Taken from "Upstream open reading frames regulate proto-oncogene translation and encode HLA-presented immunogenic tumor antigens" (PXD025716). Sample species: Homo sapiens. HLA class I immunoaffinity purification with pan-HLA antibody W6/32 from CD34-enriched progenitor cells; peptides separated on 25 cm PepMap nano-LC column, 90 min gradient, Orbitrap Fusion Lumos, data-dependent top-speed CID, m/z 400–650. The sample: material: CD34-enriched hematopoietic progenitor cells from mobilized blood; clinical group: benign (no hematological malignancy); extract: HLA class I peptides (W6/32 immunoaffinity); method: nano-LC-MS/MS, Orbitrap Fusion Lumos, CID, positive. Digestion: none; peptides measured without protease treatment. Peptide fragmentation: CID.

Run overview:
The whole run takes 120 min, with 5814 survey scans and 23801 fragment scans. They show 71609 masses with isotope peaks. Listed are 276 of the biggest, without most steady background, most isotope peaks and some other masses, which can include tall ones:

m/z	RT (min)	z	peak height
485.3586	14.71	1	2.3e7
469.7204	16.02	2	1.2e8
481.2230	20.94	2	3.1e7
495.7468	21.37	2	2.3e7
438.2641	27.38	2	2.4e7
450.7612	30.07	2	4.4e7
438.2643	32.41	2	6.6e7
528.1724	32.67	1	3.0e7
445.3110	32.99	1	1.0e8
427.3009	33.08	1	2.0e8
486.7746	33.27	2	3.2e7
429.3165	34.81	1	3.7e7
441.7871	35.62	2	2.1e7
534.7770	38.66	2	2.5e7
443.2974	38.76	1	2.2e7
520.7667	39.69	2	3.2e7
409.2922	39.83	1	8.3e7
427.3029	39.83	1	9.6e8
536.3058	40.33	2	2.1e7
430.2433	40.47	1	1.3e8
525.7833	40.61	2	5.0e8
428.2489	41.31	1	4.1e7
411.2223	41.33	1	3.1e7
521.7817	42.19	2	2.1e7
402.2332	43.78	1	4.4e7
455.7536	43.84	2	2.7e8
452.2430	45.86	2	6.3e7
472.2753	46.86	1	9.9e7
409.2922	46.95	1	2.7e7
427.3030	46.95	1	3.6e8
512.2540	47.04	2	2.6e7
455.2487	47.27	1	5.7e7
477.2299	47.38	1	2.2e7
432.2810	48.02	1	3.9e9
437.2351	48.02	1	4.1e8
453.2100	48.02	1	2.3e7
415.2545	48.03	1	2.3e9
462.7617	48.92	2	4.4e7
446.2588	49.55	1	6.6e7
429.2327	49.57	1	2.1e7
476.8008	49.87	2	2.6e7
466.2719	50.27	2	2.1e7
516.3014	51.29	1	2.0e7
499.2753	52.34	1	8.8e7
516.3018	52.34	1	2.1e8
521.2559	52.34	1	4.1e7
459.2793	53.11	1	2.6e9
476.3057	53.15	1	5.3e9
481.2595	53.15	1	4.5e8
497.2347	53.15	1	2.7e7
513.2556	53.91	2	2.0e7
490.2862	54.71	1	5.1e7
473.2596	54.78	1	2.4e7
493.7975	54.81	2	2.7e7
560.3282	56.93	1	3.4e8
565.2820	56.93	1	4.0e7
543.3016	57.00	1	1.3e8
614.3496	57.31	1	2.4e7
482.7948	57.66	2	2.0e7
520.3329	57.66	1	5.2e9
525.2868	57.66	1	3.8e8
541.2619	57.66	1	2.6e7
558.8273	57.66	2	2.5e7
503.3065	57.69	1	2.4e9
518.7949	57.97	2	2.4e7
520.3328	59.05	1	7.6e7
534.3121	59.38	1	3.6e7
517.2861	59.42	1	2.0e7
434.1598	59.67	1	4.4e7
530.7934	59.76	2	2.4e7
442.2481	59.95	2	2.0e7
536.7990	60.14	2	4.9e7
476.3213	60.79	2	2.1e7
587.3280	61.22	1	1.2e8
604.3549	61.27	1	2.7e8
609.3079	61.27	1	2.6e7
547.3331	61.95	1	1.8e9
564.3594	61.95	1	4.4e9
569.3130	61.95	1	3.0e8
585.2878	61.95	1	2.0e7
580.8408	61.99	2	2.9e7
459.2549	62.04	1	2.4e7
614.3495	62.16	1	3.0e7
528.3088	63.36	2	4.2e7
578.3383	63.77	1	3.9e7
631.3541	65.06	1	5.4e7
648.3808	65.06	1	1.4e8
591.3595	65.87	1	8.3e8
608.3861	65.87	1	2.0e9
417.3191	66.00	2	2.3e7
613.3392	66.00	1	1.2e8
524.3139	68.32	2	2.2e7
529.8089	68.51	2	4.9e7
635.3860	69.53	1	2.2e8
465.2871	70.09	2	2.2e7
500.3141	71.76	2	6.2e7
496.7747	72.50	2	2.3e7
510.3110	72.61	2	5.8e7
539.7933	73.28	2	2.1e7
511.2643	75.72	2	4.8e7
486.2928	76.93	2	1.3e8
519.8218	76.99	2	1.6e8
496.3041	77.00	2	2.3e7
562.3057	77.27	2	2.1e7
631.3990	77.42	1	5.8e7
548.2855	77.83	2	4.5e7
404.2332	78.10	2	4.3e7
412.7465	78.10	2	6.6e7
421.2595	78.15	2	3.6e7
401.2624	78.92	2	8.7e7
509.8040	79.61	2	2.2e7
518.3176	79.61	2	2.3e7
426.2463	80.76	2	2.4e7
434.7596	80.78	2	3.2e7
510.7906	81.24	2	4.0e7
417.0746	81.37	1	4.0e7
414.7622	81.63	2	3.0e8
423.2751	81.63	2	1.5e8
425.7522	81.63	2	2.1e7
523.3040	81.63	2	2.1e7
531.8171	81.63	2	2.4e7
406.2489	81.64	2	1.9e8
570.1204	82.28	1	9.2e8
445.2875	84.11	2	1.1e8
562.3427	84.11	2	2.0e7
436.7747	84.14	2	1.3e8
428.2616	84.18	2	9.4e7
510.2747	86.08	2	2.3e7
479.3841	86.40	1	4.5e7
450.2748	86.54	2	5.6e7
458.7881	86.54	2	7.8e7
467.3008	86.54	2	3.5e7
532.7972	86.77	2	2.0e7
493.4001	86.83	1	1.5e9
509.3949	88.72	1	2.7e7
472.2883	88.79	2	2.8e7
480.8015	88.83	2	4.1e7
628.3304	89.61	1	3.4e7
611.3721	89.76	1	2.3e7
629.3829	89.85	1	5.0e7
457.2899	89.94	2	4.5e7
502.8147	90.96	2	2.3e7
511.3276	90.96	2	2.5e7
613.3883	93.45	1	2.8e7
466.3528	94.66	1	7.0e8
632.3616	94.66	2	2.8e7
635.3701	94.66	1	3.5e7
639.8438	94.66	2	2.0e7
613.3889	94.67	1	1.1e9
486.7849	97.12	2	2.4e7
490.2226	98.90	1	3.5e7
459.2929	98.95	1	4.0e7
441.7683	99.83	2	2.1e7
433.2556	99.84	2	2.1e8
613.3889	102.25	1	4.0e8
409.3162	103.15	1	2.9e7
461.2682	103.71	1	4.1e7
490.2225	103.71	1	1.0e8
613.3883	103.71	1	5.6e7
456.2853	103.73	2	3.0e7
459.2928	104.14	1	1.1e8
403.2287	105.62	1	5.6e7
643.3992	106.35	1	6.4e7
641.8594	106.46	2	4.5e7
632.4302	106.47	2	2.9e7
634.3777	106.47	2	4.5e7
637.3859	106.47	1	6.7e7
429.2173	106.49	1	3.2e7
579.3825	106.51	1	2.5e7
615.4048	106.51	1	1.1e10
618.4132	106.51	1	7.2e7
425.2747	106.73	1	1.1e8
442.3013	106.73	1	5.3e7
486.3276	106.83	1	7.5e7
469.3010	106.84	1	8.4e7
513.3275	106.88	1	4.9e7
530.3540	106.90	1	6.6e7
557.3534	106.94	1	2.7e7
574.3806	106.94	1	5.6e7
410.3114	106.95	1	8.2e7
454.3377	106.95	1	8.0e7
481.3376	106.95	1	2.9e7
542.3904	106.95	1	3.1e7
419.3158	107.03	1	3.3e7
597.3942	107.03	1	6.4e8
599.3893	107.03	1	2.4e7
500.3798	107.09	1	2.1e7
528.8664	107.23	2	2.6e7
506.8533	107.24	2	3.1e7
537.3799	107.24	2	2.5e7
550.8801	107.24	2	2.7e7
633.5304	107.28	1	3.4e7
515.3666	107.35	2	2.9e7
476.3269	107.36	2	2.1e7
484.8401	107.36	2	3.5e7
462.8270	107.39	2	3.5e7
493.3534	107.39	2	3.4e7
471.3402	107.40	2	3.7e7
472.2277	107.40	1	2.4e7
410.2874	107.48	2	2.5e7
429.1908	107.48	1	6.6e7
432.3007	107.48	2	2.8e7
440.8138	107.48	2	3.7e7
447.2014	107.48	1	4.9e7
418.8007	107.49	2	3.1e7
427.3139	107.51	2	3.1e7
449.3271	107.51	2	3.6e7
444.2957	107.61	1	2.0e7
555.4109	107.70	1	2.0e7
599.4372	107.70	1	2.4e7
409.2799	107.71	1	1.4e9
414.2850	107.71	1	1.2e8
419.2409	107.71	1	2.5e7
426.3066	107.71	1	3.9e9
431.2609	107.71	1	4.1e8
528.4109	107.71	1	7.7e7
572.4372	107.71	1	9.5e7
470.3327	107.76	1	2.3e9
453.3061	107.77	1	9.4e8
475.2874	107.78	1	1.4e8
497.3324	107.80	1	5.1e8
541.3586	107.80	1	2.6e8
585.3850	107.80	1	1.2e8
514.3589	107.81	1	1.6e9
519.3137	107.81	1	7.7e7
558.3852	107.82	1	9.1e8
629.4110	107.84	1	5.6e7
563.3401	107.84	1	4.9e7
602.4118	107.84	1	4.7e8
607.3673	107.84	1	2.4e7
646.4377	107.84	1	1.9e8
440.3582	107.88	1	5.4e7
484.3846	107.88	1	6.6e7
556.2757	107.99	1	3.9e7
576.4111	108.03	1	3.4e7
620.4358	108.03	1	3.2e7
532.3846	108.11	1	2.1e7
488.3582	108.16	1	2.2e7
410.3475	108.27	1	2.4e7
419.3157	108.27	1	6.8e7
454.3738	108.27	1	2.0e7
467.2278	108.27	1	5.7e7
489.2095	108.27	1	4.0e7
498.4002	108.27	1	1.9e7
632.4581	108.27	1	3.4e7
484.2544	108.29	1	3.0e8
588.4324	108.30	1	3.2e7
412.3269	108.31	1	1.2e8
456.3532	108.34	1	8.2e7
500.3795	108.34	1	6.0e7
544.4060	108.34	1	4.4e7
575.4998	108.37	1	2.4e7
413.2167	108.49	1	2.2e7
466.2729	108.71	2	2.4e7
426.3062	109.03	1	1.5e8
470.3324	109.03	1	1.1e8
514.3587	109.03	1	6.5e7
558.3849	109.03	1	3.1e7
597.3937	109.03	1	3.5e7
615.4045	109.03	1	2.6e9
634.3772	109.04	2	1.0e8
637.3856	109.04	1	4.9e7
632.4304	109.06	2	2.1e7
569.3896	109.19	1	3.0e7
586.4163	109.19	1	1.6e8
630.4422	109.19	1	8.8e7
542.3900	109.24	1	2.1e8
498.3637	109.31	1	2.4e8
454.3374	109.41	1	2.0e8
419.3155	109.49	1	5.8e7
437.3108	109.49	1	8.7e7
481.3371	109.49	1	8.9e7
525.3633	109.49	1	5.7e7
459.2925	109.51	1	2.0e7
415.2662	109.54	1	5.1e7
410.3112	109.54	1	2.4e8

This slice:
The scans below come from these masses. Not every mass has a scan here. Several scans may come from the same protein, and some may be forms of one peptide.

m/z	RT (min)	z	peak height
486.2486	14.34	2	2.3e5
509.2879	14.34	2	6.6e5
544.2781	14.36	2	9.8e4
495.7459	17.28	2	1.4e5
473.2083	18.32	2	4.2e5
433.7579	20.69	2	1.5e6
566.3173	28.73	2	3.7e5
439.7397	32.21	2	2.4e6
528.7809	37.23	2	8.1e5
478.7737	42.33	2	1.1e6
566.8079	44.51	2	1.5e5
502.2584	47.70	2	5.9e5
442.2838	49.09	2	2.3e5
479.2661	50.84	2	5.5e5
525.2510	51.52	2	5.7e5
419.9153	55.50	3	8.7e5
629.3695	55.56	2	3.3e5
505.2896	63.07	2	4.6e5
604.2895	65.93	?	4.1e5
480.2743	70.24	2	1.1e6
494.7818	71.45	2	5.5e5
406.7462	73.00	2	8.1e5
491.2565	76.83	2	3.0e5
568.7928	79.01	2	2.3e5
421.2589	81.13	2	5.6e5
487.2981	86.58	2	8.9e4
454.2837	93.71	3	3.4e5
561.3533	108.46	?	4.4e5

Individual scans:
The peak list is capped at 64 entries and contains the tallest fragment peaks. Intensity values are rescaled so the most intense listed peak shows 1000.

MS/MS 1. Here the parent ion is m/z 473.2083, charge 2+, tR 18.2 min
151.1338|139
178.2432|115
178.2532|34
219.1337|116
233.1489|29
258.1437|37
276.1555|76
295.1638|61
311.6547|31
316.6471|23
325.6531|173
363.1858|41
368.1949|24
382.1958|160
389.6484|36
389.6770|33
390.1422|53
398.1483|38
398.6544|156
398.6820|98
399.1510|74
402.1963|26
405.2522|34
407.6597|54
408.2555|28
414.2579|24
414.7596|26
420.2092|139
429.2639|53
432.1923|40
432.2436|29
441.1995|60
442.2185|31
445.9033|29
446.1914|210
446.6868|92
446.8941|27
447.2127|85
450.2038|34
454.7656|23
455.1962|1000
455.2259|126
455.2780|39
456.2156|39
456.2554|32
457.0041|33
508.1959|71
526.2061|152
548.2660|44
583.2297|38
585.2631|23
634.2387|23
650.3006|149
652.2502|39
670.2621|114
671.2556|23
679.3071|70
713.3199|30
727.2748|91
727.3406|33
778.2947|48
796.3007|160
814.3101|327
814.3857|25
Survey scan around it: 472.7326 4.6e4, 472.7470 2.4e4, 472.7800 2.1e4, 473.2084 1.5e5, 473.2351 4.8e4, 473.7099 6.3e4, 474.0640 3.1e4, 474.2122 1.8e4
Identified fragments:
y2 219.1337
y3 276.1555
y4 363.1858
y5 420.2092
y6 548.2660
y7 679.3071
b3 398.1483
b4 526.2061
b5 583.2297
b6 670.2621
b7 727.2748
b8 814.3101
b8^2 407.6597
y3-18 258.1437
y5-18 402.1963
b4-18 508.1959
b6-18 652.2502
b8-18 796.3007
b8-18^2 398.6544
b8-17^2 399.1510
What it could be:
#1 EHMQGSGSL | 99%

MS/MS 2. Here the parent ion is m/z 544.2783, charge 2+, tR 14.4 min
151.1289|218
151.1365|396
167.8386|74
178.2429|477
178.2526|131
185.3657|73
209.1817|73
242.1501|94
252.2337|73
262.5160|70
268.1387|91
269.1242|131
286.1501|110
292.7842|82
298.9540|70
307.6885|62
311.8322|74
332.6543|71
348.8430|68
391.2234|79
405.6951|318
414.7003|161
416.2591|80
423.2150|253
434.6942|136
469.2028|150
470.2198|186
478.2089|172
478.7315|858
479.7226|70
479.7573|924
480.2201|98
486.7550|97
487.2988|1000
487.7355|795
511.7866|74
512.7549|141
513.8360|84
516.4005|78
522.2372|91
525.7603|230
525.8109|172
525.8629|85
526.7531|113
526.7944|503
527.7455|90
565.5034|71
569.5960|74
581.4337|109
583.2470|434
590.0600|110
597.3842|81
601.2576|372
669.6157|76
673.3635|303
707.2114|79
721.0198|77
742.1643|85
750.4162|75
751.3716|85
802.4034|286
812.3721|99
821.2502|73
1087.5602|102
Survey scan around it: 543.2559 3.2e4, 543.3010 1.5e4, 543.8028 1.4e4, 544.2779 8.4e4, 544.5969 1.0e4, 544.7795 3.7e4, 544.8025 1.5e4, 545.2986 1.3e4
Identified fragments:
y3 416.2591
y4 487.2988
y6 673.3635
y7 802.4034
y8^2 479.7573
b2 286.1501
b5 601.2576
b7^2 414.7003
b8^2 478.7315
y2-18 242.1501
b2-18 268.1387
b2-17 269.1242
b5-18 583.2470
b7-18^2 405.6951
b8-17^2 470.2198
What it could be:
#1 EREGEARQL | 99%

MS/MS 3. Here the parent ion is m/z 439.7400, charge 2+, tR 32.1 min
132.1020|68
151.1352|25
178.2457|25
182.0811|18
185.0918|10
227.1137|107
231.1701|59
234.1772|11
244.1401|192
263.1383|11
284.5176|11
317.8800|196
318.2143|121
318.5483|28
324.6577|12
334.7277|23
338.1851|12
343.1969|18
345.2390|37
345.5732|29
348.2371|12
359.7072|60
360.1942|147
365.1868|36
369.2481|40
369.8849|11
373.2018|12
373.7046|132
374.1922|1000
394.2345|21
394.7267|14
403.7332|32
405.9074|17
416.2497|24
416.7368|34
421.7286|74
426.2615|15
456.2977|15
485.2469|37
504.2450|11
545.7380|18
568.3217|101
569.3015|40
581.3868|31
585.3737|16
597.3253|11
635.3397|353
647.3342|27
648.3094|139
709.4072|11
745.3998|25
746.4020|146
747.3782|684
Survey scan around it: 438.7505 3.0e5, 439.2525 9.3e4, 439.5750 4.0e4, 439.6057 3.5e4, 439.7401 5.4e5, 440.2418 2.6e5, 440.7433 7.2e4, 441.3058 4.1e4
Identified fragments:
y1 132.1020
y2 231.1701
y3 394.2345
y6 635.3397
b2 244.1401
b5 485.2469
b6 648.3094
b6^2 324.6577
b7 747.3782
b7^2 374.1922
b2-17 227.1137
b7-18^2 365.1868
internal YV 263.1383
internal PGSYV 504.2450
What it could be:
#1 SRPGSYVL | 99%

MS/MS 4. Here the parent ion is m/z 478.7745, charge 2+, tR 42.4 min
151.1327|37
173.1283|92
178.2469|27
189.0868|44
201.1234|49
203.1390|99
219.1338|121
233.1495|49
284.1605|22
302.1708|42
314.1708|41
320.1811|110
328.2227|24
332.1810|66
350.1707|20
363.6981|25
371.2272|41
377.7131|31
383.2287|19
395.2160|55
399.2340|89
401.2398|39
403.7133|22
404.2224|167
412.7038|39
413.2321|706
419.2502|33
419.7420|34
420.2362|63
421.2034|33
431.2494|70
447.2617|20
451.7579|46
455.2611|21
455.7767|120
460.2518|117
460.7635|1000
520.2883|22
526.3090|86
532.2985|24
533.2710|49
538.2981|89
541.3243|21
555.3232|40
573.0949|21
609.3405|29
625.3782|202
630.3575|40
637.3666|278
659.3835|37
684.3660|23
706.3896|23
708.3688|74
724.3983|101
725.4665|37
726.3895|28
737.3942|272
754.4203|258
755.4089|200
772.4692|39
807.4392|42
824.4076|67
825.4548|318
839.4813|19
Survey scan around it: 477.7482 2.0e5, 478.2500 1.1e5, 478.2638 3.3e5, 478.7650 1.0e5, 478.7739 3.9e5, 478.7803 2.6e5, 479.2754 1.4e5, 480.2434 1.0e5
Identified fragments:
y2 233.1495
y3 320.1811
y4 419.2502
b5 538.2981
b6 637.3666
b7 724.3983
y3-18 302.1708
y4-18 401.2398
b5-18 520.2883
b8-18 807.4392
b8-18^2 404.2224
What it could be:
#1 IHSSIVSTL | 99%

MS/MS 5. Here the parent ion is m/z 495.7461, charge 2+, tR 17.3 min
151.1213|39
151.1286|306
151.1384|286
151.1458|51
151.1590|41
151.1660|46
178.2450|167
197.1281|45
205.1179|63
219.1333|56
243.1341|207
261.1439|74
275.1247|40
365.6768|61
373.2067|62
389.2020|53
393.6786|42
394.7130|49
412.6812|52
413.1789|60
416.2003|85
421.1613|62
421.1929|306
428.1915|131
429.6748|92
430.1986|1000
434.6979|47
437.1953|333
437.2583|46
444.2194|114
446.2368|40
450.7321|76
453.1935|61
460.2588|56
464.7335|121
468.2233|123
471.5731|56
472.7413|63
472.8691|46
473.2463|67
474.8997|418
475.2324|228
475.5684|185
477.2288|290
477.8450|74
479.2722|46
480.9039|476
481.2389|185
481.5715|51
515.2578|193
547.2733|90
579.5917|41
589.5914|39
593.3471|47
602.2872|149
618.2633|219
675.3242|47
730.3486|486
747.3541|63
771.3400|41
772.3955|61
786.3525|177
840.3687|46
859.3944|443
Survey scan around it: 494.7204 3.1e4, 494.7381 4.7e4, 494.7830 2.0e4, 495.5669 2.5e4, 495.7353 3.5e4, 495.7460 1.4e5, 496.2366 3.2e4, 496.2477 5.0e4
Identified fragments:
y2 261.1439
y3 389.2020
y5 547.2733
y7 747.3541
b4 444.2194
b5 515.2578
b6 602.2872
b7 730.3486
b7^2 365.6768
b8 859.3944
b8^2 430.1986
y2-18 243.1341
b8-18^2 421.1929
What it could be:
#1 SRAEASQEL | 95%

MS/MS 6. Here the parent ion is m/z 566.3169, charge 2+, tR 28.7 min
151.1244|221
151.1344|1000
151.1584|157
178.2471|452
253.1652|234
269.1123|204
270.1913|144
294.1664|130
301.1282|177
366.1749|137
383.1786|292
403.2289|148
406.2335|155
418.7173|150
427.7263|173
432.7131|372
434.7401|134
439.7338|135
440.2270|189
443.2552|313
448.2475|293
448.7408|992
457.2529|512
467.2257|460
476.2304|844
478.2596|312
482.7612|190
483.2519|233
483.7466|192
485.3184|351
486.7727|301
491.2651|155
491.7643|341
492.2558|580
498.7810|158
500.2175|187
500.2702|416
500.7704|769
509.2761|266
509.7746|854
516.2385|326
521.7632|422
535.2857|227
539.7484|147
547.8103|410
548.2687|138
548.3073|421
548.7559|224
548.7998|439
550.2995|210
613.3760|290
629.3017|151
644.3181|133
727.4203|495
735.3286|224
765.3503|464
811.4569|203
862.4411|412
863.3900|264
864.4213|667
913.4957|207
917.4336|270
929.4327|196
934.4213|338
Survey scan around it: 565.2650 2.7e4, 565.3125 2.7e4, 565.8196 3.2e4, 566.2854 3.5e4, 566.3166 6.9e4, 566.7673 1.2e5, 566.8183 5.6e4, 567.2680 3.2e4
Identified fragments:
y7 862.4411
y8^2 509.7746
b2 270.1913
b4 485.3184
b5 613.3760
b6 727.4203
b7 913.4957
b7^2 457.2529
b8^2 500.7704
y5-18 629.3017
b2-17 253.1652
b7-18^2 448.2475
b7-17^2 448.7408
b8-18^2 491.7643
b8-17^2 492.2558
What it could be:
#1 IRSKQNWSL | 99%

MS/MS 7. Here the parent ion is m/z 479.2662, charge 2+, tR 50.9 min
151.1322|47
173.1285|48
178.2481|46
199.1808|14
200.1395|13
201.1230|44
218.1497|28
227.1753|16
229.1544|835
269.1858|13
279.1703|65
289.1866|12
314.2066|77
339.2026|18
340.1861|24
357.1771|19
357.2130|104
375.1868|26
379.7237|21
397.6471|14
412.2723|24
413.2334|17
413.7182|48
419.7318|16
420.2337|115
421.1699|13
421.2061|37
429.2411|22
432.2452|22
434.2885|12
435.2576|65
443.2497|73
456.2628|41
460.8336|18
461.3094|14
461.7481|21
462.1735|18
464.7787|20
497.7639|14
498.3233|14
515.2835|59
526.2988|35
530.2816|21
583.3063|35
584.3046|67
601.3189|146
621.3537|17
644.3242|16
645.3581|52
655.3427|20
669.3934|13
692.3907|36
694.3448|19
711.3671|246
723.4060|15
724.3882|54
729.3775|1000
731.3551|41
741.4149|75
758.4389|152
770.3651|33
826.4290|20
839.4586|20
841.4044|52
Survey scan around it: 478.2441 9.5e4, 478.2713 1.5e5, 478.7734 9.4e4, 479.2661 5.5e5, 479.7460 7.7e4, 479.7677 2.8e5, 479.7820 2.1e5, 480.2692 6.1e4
Identified fragments:
y2 229.1544
y3 357.2130
y5 515.2835
y6 644.3242
y7 731.3551
b2 227.1753
b3 314.2066
b4 443.2497
b5 530.2816
b6 601.3189
b7 729.3775
b8 826.4290
y3-18 339.2026
y3-17 340.1861
b6-18 583.3063
b7-18 711.3671
a2 199.1808
What it could be:
#1 LLSESAQPL | 99%
Probable co-eluting peptide: SLLENIAKA/2 at m/z 479.78, with b2 201.1230, y2 218.1497, y3 289.1866, y6 645.3581, b7 741.4149, y7 758.4389

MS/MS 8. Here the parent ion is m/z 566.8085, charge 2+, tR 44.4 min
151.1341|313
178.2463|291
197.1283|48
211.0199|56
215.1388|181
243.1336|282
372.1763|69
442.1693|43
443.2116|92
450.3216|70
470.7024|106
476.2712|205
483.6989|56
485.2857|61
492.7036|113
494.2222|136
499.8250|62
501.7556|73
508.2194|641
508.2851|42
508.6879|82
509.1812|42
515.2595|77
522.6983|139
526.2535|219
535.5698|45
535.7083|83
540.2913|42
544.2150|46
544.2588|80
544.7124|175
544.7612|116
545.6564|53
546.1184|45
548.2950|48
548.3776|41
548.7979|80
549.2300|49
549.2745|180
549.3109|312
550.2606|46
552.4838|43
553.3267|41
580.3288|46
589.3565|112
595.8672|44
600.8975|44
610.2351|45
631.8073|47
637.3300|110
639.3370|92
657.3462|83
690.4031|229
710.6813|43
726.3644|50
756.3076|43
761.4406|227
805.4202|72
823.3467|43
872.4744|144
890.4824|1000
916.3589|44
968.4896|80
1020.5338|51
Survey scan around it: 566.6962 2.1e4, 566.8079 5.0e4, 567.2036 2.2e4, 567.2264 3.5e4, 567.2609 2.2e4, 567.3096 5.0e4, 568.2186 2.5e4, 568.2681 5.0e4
Identified fragments:
y4 476.2712
y5 589.3565
y6 690.4031
y7 761.4406
y8 890.4824
b2 243.1336
b3 372.1763
b4 443.2116
b5 544.2588
b6 657.3462
y8-18 872.4744
y9-17^2 501.7556
b5-18 526.2535
b6-18 639.3370
b7-18 726.3644
b9-18 968.4896
a2 215.1388
What it could be:
#1 LEEATLSELK | 99%

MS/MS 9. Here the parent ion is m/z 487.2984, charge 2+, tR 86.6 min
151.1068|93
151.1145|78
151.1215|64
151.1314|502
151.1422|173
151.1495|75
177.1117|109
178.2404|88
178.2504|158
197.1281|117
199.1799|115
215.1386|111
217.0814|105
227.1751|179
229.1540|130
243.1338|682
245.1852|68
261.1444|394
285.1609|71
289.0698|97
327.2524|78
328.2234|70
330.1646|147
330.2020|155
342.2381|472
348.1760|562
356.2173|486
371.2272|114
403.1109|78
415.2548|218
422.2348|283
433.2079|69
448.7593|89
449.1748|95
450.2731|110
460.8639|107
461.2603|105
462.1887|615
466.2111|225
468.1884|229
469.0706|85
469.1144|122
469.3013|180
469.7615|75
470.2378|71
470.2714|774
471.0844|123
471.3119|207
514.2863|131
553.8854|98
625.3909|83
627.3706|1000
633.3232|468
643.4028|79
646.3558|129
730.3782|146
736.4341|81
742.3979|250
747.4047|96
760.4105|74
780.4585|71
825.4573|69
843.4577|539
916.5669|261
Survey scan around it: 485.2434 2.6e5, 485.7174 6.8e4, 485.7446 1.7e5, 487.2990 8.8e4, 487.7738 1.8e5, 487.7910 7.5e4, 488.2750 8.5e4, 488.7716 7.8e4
Identified fragments: no assignments
What it could be: unknown

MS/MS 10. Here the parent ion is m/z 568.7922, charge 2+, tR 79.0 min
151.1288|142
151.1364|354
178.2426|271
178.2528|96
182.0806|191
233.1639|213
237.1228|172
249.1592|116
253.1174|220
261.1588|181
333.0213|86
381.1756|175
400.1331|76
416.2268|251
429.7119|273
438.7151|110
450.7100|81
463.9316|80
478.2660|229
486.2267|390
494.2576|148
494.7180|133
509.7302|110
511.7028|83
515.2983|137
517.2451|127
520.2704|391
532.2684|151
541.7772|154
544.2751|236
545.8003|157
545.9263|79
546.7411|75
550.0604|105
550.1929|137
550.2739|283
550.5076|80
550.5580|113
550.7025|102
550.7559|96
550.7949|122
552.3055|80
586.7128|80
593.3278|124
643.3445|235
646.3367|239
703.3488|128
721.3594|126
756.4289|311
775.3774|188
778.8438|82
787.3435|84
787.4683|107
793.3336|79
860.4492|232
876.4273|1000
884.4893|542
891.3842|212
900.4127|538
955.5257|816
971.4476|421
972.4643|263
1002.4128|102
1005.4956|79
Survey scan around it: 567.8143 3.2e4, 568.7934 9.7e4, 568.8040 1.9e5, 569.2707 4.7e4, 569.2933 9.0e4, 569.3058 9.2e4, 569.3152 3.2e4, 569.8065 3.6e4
Identified fragments:
y3 416.2268
y4 515.2983
y5 646.3367
y6 775.3774
y7 876.4273
y7^2 438.7151
b2 261.1588
b6 721.3594
b7^2 429.7119
b8 1005.4956
b6-18 703.3488
a2 233.1639
What it could be:
#1 FLTEMVHFI | 99%
Probable co-eluting peptide: FPEGLVIQAY/2 at m/z 568.80, with y1 182.0806, y2 253.1174, y3 381.1756, y4 494.2576, b5 544.2751, y5 593.3278, b6 643.3445, b7 756.4289, b8 884.4893, b9 955.5257

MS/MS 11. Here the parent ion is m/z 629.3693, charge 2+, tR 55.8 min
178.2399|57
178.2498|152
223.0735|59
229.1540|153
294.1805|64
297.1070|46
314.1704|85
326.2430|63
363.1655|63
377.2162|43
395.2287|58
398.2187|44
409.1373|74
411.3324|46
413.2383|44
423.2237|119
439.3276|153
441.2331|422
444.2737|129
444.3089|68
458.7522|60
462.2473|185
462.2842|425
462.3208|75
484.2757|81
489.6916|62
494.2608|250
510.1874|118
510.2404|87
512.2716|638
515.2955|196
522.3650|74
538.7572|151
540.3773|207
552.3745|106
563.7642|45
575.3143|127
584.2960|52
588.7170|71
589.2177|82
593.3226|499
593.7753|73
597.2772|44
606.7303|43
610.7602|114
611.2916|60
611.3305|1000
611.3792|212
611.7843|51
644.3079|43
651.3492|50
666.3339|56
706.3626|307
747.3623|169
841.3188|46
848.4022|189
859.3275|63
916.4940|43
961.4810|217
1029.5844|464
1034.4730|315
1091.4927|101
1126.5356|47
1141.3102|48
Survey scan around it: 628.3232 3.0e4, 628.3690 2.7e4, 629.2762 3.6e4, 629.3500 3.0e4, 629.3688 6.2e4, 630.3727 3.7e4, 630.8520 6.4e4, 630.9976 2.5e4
Identified fragments:
y2 229.1540
y5 552.3745
b4 510.2404
b6 706.3626
b8 916.4940
b8^2 458.7522
b9 1029.5844
b9^2 515.2955
What it could be:
#1 SREHPVPLLPI | 90%
Probable co-eluting peptide: FLHWYTGEGM[Oxidation]/2 at m/z 628.77, with y2 223.0735, b3 398.2187, y4 409.1373, y5 510.1874, b4 584.2960, b5 747.3623, b6 848.4022, y7 859.3275, b8 1034.4730, b9 1091.4927

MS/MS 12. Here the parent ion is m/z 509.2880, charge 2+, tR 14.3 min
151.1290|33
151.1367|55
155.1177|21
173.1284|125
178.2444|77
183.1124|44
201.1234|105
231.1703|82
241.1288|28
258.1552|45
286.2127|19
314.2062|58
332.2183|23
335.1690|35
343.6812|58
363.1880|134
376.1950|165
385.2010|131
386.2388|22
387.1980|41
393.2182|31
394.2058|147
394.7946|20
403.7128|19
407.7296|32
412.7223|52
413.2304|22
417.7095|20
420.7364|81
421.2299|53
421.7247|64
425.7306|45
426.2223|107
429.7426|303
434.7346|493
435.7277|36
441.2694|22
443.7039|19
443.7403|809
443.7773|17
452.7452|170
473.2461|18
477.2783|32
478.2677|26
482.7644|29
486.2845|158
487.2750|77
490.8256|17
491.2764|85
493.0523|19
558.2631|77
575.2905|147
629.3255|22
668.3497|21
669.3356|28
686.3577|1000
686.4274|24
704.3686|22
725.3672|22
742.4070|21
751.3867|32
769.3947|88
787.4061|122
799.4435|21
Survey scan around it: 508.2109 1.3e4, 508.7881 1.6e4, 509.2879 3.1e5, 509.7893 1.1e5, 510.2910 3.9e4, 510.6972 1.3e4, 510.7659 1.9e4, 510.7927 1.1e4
Identified fragments:
y2 231.1703
y3 332.2183
b2 258.1552
b3 387.1980
b5 558.2631
b6 686.3577
b6^2 343.6812
b7 787.4061
b7^2 394.2058
b8^2 443.7403
y3-18 314.2062
y7-18 742.4070
b2-17 241.1288
b6-18 668.3497
b6-17 669.3356
b6-17^2 335.1690
b7-18 769.3947
b7-18^2 385.2010
b8-18^2 434.7346
internal TV-28 173.1284
internal TV-18 183.1124
internal TV 201.1234
internal GKTV 386.2388
What it could be:
#1 TRENGKTVI | 99%

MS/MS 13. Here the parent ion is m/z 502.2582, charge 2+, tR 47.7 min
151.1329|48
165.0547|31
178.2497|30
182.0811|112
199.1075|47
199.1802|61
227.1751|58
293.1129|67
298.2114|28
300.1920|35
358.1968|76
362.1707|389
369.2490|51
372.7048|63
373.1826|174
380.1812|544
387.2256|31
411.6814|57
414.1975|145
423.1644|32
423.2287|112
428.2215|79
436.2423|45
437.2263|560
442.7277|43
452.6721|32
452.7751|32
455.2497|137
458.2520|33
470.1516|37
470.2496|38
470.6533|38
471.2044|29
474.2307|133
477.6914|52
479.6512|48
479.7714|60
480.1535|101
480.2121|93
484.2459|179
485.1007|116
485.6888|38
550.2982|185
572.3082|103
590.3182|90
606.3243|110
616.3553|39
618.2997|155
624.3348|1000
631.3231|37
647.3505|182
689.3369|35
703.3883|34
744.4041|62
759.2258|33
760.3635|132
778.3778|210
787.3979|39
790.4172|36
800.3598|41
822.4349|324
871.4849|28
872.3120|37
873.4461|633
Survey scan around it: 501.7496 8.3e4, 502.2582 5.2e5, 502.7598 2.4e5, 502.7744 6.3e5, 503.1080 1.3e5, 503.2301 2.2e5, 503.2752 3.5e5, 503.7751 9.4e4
Identified fragments:
y1 182.0811
y3 380.1812
y5 590.3182
b2 199.1075
b4 414.1975
b6 624.3348
b8 822.4349
y3-18 362.1707
y5-18 572.3082
y7-18 787.3979
b6-18 606.3243
What it could be:
#1 TPSQPLPTY | 99%
Probable co-eluting peptide: LLDHAPPEI/2 at m/z 502.77, with b2 227.1751, y3 358.1968, y4 455.2497, b5 550.2982, b6 647.3505, b7 744.4041, y7 778.3778, b8 873.4461

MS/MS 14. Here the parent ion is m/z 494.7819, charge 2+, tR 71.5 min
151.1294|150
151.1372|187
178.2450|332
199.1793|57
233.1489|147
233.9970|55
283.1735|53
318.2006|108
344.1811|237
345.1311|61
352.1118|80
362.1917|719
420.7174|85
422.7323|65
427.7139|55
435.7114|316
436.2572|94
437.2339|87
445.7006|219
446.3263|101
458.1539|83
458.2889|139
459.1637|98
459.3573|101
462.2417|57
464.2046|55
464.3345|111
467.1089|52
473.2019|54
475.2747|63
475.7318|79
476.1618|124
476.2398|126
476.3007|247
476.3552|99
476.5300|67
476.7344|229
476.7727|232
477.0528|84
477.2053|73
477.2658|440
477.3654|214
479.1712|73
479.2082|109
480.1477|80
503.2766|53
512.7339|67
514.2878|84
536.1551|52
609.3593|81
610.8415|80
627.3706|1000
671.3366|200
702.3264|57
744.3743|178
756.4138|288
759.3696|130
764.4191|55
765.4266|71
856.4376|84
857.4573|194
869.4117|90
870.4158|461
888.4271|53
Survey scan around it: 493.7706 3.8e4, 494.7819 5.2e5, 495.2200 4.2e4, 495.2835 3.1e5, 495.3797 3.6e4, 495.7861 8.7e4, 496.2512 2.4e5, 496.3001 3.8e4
Identified fragments:
y2 233.1489
y3 362.1917
y4 475.2747
b5 514.2878
b6 627.3706
b7 756.4138
b8 857.4573
y3-18 344.1811
y7-18 744.3743
b6-18 609.3593
a2 199.1793
What it could be:
#1 ILSEALETL | 80%
#2 another sequence or form | 20%

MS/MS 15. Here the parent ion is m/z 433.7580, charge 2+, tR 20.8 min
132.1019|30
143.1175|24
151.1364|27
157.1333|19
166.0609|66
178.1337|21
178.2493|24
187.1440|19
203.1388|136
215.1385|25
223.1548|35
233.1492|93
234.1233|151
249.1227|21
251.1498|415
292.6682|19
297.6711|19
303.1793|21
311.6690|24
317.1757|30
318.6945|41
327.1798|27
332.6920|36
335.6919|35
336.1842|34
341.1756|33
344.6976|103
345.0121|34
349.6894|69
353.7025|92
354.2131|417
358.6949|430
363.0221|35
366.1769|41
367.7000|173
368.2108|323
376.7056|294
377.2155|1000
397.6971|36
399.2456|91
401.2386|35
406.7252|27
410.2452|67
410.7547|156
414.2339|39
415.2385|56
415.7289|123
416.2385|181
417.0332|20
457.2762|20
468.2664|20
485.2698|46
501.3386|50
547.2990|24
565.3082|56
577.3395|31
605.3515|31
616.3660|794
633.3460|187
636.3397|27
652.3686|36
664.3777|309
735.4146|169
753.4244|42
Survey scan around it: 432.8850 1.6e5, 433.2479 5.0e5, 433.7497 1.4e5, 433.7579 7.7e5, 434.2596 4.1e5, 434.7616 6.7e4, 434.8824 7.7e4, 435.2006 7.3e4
Identified fragments:
y1 132.1019
y2 203.1388
y5 501.3386
y6 616.3660
y7 753.4244
y7^2 377.2155
b2 251.1498
b3 366.1769
b5 565.3082
b6 664.3777
b6^2 332.6920
b7 735.4146
b7^2 368.2108
b5-18 547.2990
a2 223.1548
internal DKAV 414.2339
What it could be:
#1 IHDKAVAL | 99%

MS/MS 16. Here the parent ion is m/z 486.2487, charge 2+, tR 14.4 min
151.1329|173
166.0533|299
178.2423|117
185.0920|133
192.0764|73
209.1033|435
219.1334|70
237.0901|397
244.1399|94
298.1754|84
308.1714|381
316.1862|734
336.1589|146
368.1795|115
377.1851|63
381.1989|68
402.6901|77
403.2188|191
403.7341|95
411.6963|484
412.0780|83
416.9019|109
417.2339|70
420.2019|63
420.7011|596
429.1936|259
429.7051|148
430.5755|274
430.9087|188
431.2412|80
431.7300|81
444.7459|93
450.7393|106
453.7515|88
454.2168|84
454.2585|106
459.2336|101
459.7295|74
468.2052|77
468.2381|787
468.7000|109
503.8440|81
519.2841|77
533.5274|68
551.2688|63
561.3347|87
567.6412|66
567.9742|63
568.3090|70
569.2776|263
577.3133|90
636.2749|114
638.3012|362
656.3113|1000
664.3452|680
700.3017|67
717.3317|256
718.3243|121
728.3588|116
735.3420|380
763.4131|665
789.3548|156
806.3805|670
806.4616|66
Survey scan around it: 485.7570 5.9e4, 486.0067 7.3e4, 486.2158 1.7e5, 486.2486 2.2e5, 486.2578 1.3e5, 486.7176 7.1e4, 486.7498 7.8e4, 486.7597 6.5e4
Identified fragments:
y2 219.1334
y3 316.1862
y4 403.2188
y7 728.3588
b2 244.1399
b3 381.1989
b5 569.2776
b6 656.3113
b7^2 377.1851
b8^2 420.7011
y3-18 298.1754
b5-18 551.2688
b6-18 638.3012
b7-18^2 368.1795
b8-18^2 411.6963
internal SP 185.0920
What it could be:
#1 SRHSTSPSL | 99%
Probable co-eluting peptide: AHVSGRVVM[Oxidation]/2 at m/z 486.26, with y1 166.0533, b2 209.1033, b3 308.1714, y5 577.3133, y6 664.3452, y7 763.4131, b8 806.4616

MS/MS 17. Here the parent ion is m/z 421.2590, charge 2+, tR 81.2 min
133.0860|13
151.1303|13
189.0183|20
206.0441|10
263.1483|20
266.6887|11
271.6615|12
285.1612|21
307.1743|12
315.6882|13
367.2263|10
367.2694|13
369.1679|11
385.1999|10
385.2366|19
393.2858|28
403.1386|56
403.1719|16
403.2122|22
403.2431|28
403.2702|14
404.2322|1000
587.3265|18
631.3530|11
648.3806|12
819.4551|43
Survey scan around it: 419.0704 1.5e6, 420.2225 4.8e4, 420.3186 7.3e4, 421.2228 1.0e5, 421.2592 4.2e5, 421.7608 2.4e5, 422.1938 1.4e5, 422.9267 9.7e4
Identified fragments: no assignments
What it could be: not identified

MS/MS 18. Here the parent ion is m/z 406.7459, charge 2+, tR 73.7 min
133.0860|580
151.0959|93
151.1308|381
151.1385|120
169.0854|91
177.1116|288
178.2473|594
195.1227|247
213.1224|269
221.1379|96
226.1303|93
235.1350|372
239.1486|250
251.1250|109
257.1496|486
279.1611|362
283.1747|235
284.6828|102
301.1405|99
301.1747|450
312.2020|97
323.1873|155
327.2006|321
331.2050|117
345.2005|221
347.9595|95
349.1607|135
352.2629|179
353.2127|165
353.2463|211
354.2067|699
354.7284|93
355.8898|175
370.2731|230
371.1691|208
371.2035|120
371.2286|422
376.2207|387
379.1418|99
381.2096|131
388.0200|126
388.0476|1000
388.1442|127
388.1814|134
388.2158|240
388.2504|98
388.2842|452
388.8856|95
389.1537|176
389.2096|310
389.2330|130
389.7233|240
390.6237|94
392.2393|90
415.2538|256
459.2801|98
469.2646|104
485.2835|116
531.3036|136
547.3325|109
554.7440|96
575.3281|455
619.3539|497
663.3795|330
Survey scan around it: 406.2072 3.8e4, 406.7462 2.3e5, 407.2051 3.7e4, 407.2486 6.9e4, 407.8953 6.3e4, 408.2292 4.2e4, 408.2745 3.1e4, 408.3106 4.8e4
Identified fragments: no assignments
What it could be: no reliable match

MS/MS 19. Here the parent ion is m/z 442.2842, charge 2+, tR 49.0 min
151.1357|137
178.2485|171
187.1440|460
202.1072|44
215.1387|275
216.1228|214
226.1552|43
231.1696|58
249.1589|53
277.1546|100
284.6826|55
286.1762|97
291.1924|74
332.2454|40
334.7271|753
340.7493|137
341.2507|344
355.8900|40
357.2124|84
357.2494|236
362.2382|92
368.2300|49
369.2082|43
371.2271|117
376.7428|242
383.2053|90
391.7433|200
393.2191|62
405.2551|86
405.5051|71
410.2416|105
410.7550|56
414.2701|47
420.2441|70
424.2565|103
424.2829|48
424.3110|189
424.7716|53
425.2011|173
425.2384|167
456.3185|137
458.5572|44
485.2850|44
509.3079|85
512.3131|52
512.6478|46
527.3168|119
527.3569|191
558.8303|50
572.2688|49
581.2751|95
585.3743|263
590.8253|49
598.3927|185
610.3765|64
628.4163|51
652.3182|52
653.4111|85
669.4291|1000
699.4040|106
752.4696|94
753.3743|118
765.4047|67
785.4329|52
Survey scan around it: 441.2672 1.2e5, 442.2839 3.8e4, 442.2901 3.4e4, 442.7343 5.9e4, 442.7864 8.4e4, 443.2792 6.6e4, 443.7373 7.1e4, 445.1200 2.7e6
Identified fragments:
y3 357.2494
y4 456.3185
y5 527.3569
y6 598.3927
y7 669.4291
b2 215.1387
b3 286.1762
b4 357.2124
b6 527.3168
b8 752.4696
b5-18 410.2416
b6-18 509.3079
a2 187.1440
What it could be:
#1 TLAAAVPKI | 99%

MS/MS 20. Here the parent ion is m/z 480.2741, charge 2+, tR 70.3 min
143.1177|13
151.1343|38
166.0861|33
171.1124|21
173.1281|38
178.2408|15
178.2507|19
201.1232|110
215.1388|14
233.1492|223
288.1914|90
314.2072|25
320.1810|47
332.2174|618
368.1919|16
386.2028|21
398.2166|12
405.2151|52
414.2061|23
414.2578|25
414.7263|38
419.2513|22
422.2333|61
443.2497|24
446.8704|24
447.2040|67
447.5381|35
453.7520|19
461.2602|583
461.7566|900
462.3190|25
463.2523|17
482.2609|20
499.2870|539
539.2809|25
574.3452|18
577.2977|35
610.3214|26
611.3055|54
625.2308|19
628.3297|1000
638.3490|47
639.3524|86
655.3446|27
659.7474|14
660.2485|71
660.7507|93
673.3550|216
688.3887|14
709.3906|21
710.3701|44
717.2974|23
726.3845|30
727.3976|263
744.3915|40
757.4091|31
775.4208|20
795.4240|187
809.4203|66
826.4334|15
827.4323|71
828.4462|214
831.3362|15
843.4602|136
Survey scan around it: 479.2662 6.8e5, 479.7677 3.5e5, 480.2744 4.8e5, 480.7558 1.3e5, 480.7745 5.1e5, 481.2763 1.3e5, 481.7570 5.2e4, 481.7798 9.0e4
Identified fragments:
y2 233.1492
y3 332.2174
y4 461.2602
y5 574.3452
y6 688.3887
y7 775.4208
b4 386.2028
b5 499.2870
b6 628.3297
b7 727.3976
b8 828.4462
y2-18 215.1388
y3-18 314.2072
y4-18 443.2497
y7-18 757.4091
b4-18 368.1919
b5-17 482.2609
b6-18 610.3214
b6-17 611.3055
b7-18 709.3906
b7-17 710.3701
internal LS-28 173.1281
internal LS 201.1232
What it could be:
#1 ALSNLEVTL | 99%
Probable co-eluting peptide: FLPESVAVV/2 at m/z 480.77, with y3 288.1914, b6 673.3550, b7 744.3915, b8 843.4602

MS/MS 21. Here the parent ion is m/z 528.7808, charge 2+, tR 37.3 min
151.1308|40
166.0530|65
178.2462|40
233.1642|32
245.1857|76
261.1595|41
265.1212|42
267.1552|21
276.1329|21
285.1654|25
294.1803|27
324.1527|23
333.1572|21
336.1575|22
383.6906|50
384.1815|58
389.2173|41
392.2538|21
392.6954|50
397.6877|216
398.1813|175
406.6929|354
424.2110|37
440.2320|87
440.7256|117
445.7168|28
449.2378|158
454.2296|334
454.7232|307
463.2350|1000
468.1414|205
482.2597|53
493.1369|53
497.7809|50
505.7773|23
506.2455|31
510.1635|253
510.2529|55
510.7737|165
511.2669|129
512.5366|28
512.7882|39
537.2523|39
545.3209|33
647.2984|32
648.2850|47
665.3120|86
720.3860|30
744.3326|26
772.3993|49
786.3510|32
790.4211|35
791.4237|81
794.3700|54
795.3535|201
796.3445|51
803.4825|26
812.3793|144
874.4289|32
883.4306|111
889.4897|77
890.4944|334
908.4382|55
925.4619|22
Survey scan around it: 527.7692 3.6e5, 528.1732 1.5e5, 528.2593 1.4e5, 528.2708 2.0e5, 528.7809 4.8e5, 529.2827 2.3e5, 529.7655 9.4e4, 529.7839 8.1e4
Identified fragments:
y2 245.1857
y3 392.2538
y7 772.3993
b2 285.1654
b4 537.2523
b6 665.3120
b6^2 333.1572
b7 812.3793
b7^2 406.6929
b8 925.4619
b8^2 463.2350
b2-18 267.1552
b6-18 647.2984
b6-17 648.2850
b6-18^2 324.1527
b7-18 794.3700
b7-17 795.3535
b7-18^2 397.6877
b7-17^2 398.1813
b8-17 908.4382
b8-18^2 454.2296
b8-17^2 454.7232
internal FL-28 233.1642
internal FL 261.1595
internal GAF 276.1329
internal GAFL 389.2173
What it could be:
#1 QRHDGAFLI | 98%
Probable co-eluting peptide: LRFQSSAVM[Oxidation]/2 at m/z 527.77, with y1 166.0530, y2 265.1212, y3 336.1575, b4 545.3209, b7 790.4211, b8 889.4897

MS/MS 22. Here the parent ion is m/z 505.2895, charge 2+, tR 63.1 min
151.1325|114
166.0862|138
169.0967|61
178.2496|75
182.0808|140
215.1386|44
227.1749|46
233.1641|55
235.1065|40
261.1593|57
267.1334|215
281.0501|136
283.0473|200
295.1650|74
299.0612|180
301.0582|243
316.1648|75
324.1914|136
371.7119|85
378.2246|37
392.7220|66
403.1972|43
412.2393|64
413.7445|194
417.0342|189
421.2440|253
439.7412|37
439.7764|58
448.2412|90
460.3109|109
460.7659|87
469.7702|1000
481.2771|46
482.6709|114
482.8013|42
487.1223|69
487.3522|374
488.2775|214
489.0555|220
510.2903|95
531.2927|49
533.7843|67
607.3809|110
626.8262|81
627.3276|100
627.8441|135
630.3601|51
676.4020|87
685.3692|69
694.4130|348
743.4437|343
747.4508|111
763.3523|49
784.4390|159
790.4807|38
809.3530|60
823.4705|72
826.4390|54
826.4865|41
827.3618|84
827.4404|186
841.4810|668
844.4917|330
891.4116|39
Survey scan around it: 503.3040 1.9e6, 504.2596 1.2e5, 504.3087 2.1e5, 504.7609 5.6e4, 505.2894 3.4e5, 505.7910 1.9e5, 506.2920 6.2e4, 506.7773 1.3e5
Identified fragments:
y1 166.0862
y2 267.1334
y5 607.3809
y6 694.4130
y7 841.4810
y7^2 421.2440
y8^2 469.7702
b2 169.0967
b3 316.1648
b4 403.1972
b5 531.2927
b6 630.3601
b7 743.4437
b8 844.4917
y6-18 676.4020
y7-18 823.4705
y7-18^2 412.2393
y8-18^2 460.7659
b8-18 826.4865
b8-18^2 413.7445
internal LT 215.1386
internal FS 235.1065
What it could be:
#1 APFSKVLTF | 60%
#2 APFSKVITF | 40%
The I/L forms fit the peaks equally well.

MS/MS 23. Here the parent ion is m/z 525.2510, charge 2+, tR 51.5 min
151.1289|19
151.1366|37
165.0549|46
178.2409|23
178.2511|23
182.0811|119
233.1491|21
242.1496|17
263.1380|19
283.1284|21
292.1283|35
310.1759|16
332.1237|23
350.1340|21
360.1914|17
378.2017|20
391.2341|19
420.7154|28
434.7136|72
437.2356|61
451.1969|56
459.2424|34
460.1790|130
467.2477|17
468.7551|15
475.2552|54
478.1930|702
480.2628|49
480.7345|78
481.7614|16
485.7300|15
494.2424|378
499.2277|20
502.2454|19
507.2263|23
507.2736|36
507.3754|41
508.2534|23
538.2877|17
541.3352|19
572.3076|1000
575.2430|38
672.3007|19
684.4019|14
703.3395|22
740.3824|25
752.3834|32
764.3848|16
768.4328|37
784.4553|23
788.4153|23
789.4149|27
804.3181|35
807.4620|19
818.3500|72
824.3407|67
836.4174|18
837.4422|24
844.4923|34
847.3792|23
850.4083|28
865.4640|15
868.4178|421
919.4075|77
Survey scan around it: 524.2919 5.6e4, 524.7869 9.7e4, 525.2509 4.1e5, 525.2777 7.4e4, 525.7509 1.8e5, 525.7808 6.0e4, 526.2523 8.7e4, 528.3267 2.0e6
Identified fragments:
y1 182.0811
y3 378.2017
y4 475.2552
y5 572.3076
b3 350.1340
b4 478.1930
b5 575.2430
b6 672.3007
b8 868.4178
y2-18 263.1380
y3-18 360.1914
b3-18 332.1237
b4-18 460.1790
b8-18 850.4083
internal YQ 292.1283
internal PPPV 391.2341
What it could be:
#1 EGYQPPPVY | 99%

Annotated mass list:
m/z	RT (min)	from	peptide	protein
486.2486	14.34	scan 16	SRHSTSPSL	RFC1
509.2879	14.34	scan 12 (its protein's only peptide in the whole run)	TRENGKTVI	PSMA4 (rests on one peptide)
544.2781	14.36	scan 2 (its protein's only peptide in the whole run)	EREGEARQL	ARHGEF18 (rests on one peptide)
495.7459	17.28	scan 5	SRAEASQEL	UBA7
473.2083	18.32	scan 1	EHMQGSGSL	RNF213
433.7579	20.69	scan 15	IHDKAVAL	PDE4DIP
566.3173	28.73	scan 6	IRSKQNWSL	RFC1
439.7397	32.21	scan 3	SRPGSYVL	JAK3
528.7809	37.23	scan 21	QRHDGAFLI	GRB2
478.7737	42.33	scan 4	IHSSIVSTL	ATAD2 (or a close relative)
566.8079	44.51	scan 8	LEEATLSELK	ATP5PO
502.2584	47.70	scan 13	TPSQPLPTY	RNF213
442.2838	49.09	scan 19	TLAAAVPKI	HTT
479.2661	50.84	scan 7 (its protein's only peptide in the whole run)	LLSESAQPL	TMX1 (rests on one peptide)
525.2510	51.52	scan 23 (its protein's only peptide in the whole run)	EGYQPPPVY	Putative synaptogyrin-2 like protein (A8MWL6) (or a close relative) (rests on one peptide)
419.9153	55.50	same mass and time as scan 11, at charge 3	SREHPVPLLPI	HCLS1
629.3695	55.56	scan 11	SREHPVPLLPI	HCLS1
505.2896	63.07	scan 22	APFSKVLTF (I or L uncertain)	HSPH1 (or a close relative)
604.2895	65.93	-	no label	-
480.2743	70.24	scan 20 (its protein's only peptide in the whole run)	ALSNLEVTL	FERMT1 (rests on one peptide)
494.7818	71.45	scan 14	ILSEALETL (uncertain)	OSBPL1A, if the peptide is right
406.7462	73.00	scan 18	no label	-
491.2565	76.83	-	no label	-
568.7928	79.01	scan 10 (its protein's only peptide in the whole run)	FLTEMVHFI	SDR42E1 (rests on one peptide)
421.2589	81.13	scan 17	no label	-
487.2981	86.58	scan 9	no label	-
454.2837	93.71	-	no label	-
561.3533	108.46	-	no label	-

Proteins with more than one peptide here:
- Scans 1 and 13: 2 peptides of E3 ubiquitin-protein ligase RNF213 (RNF213, Q63HN8). These scans cover residues 1851-1859 and 3900-3908 of its 5207 residues.
- Scans 6 and 16: 2 peptides of Replication factor C subunit 1 (RFC1, P35251). These scans cover residues 925-933 and 1083-1091 of its 1148 residues.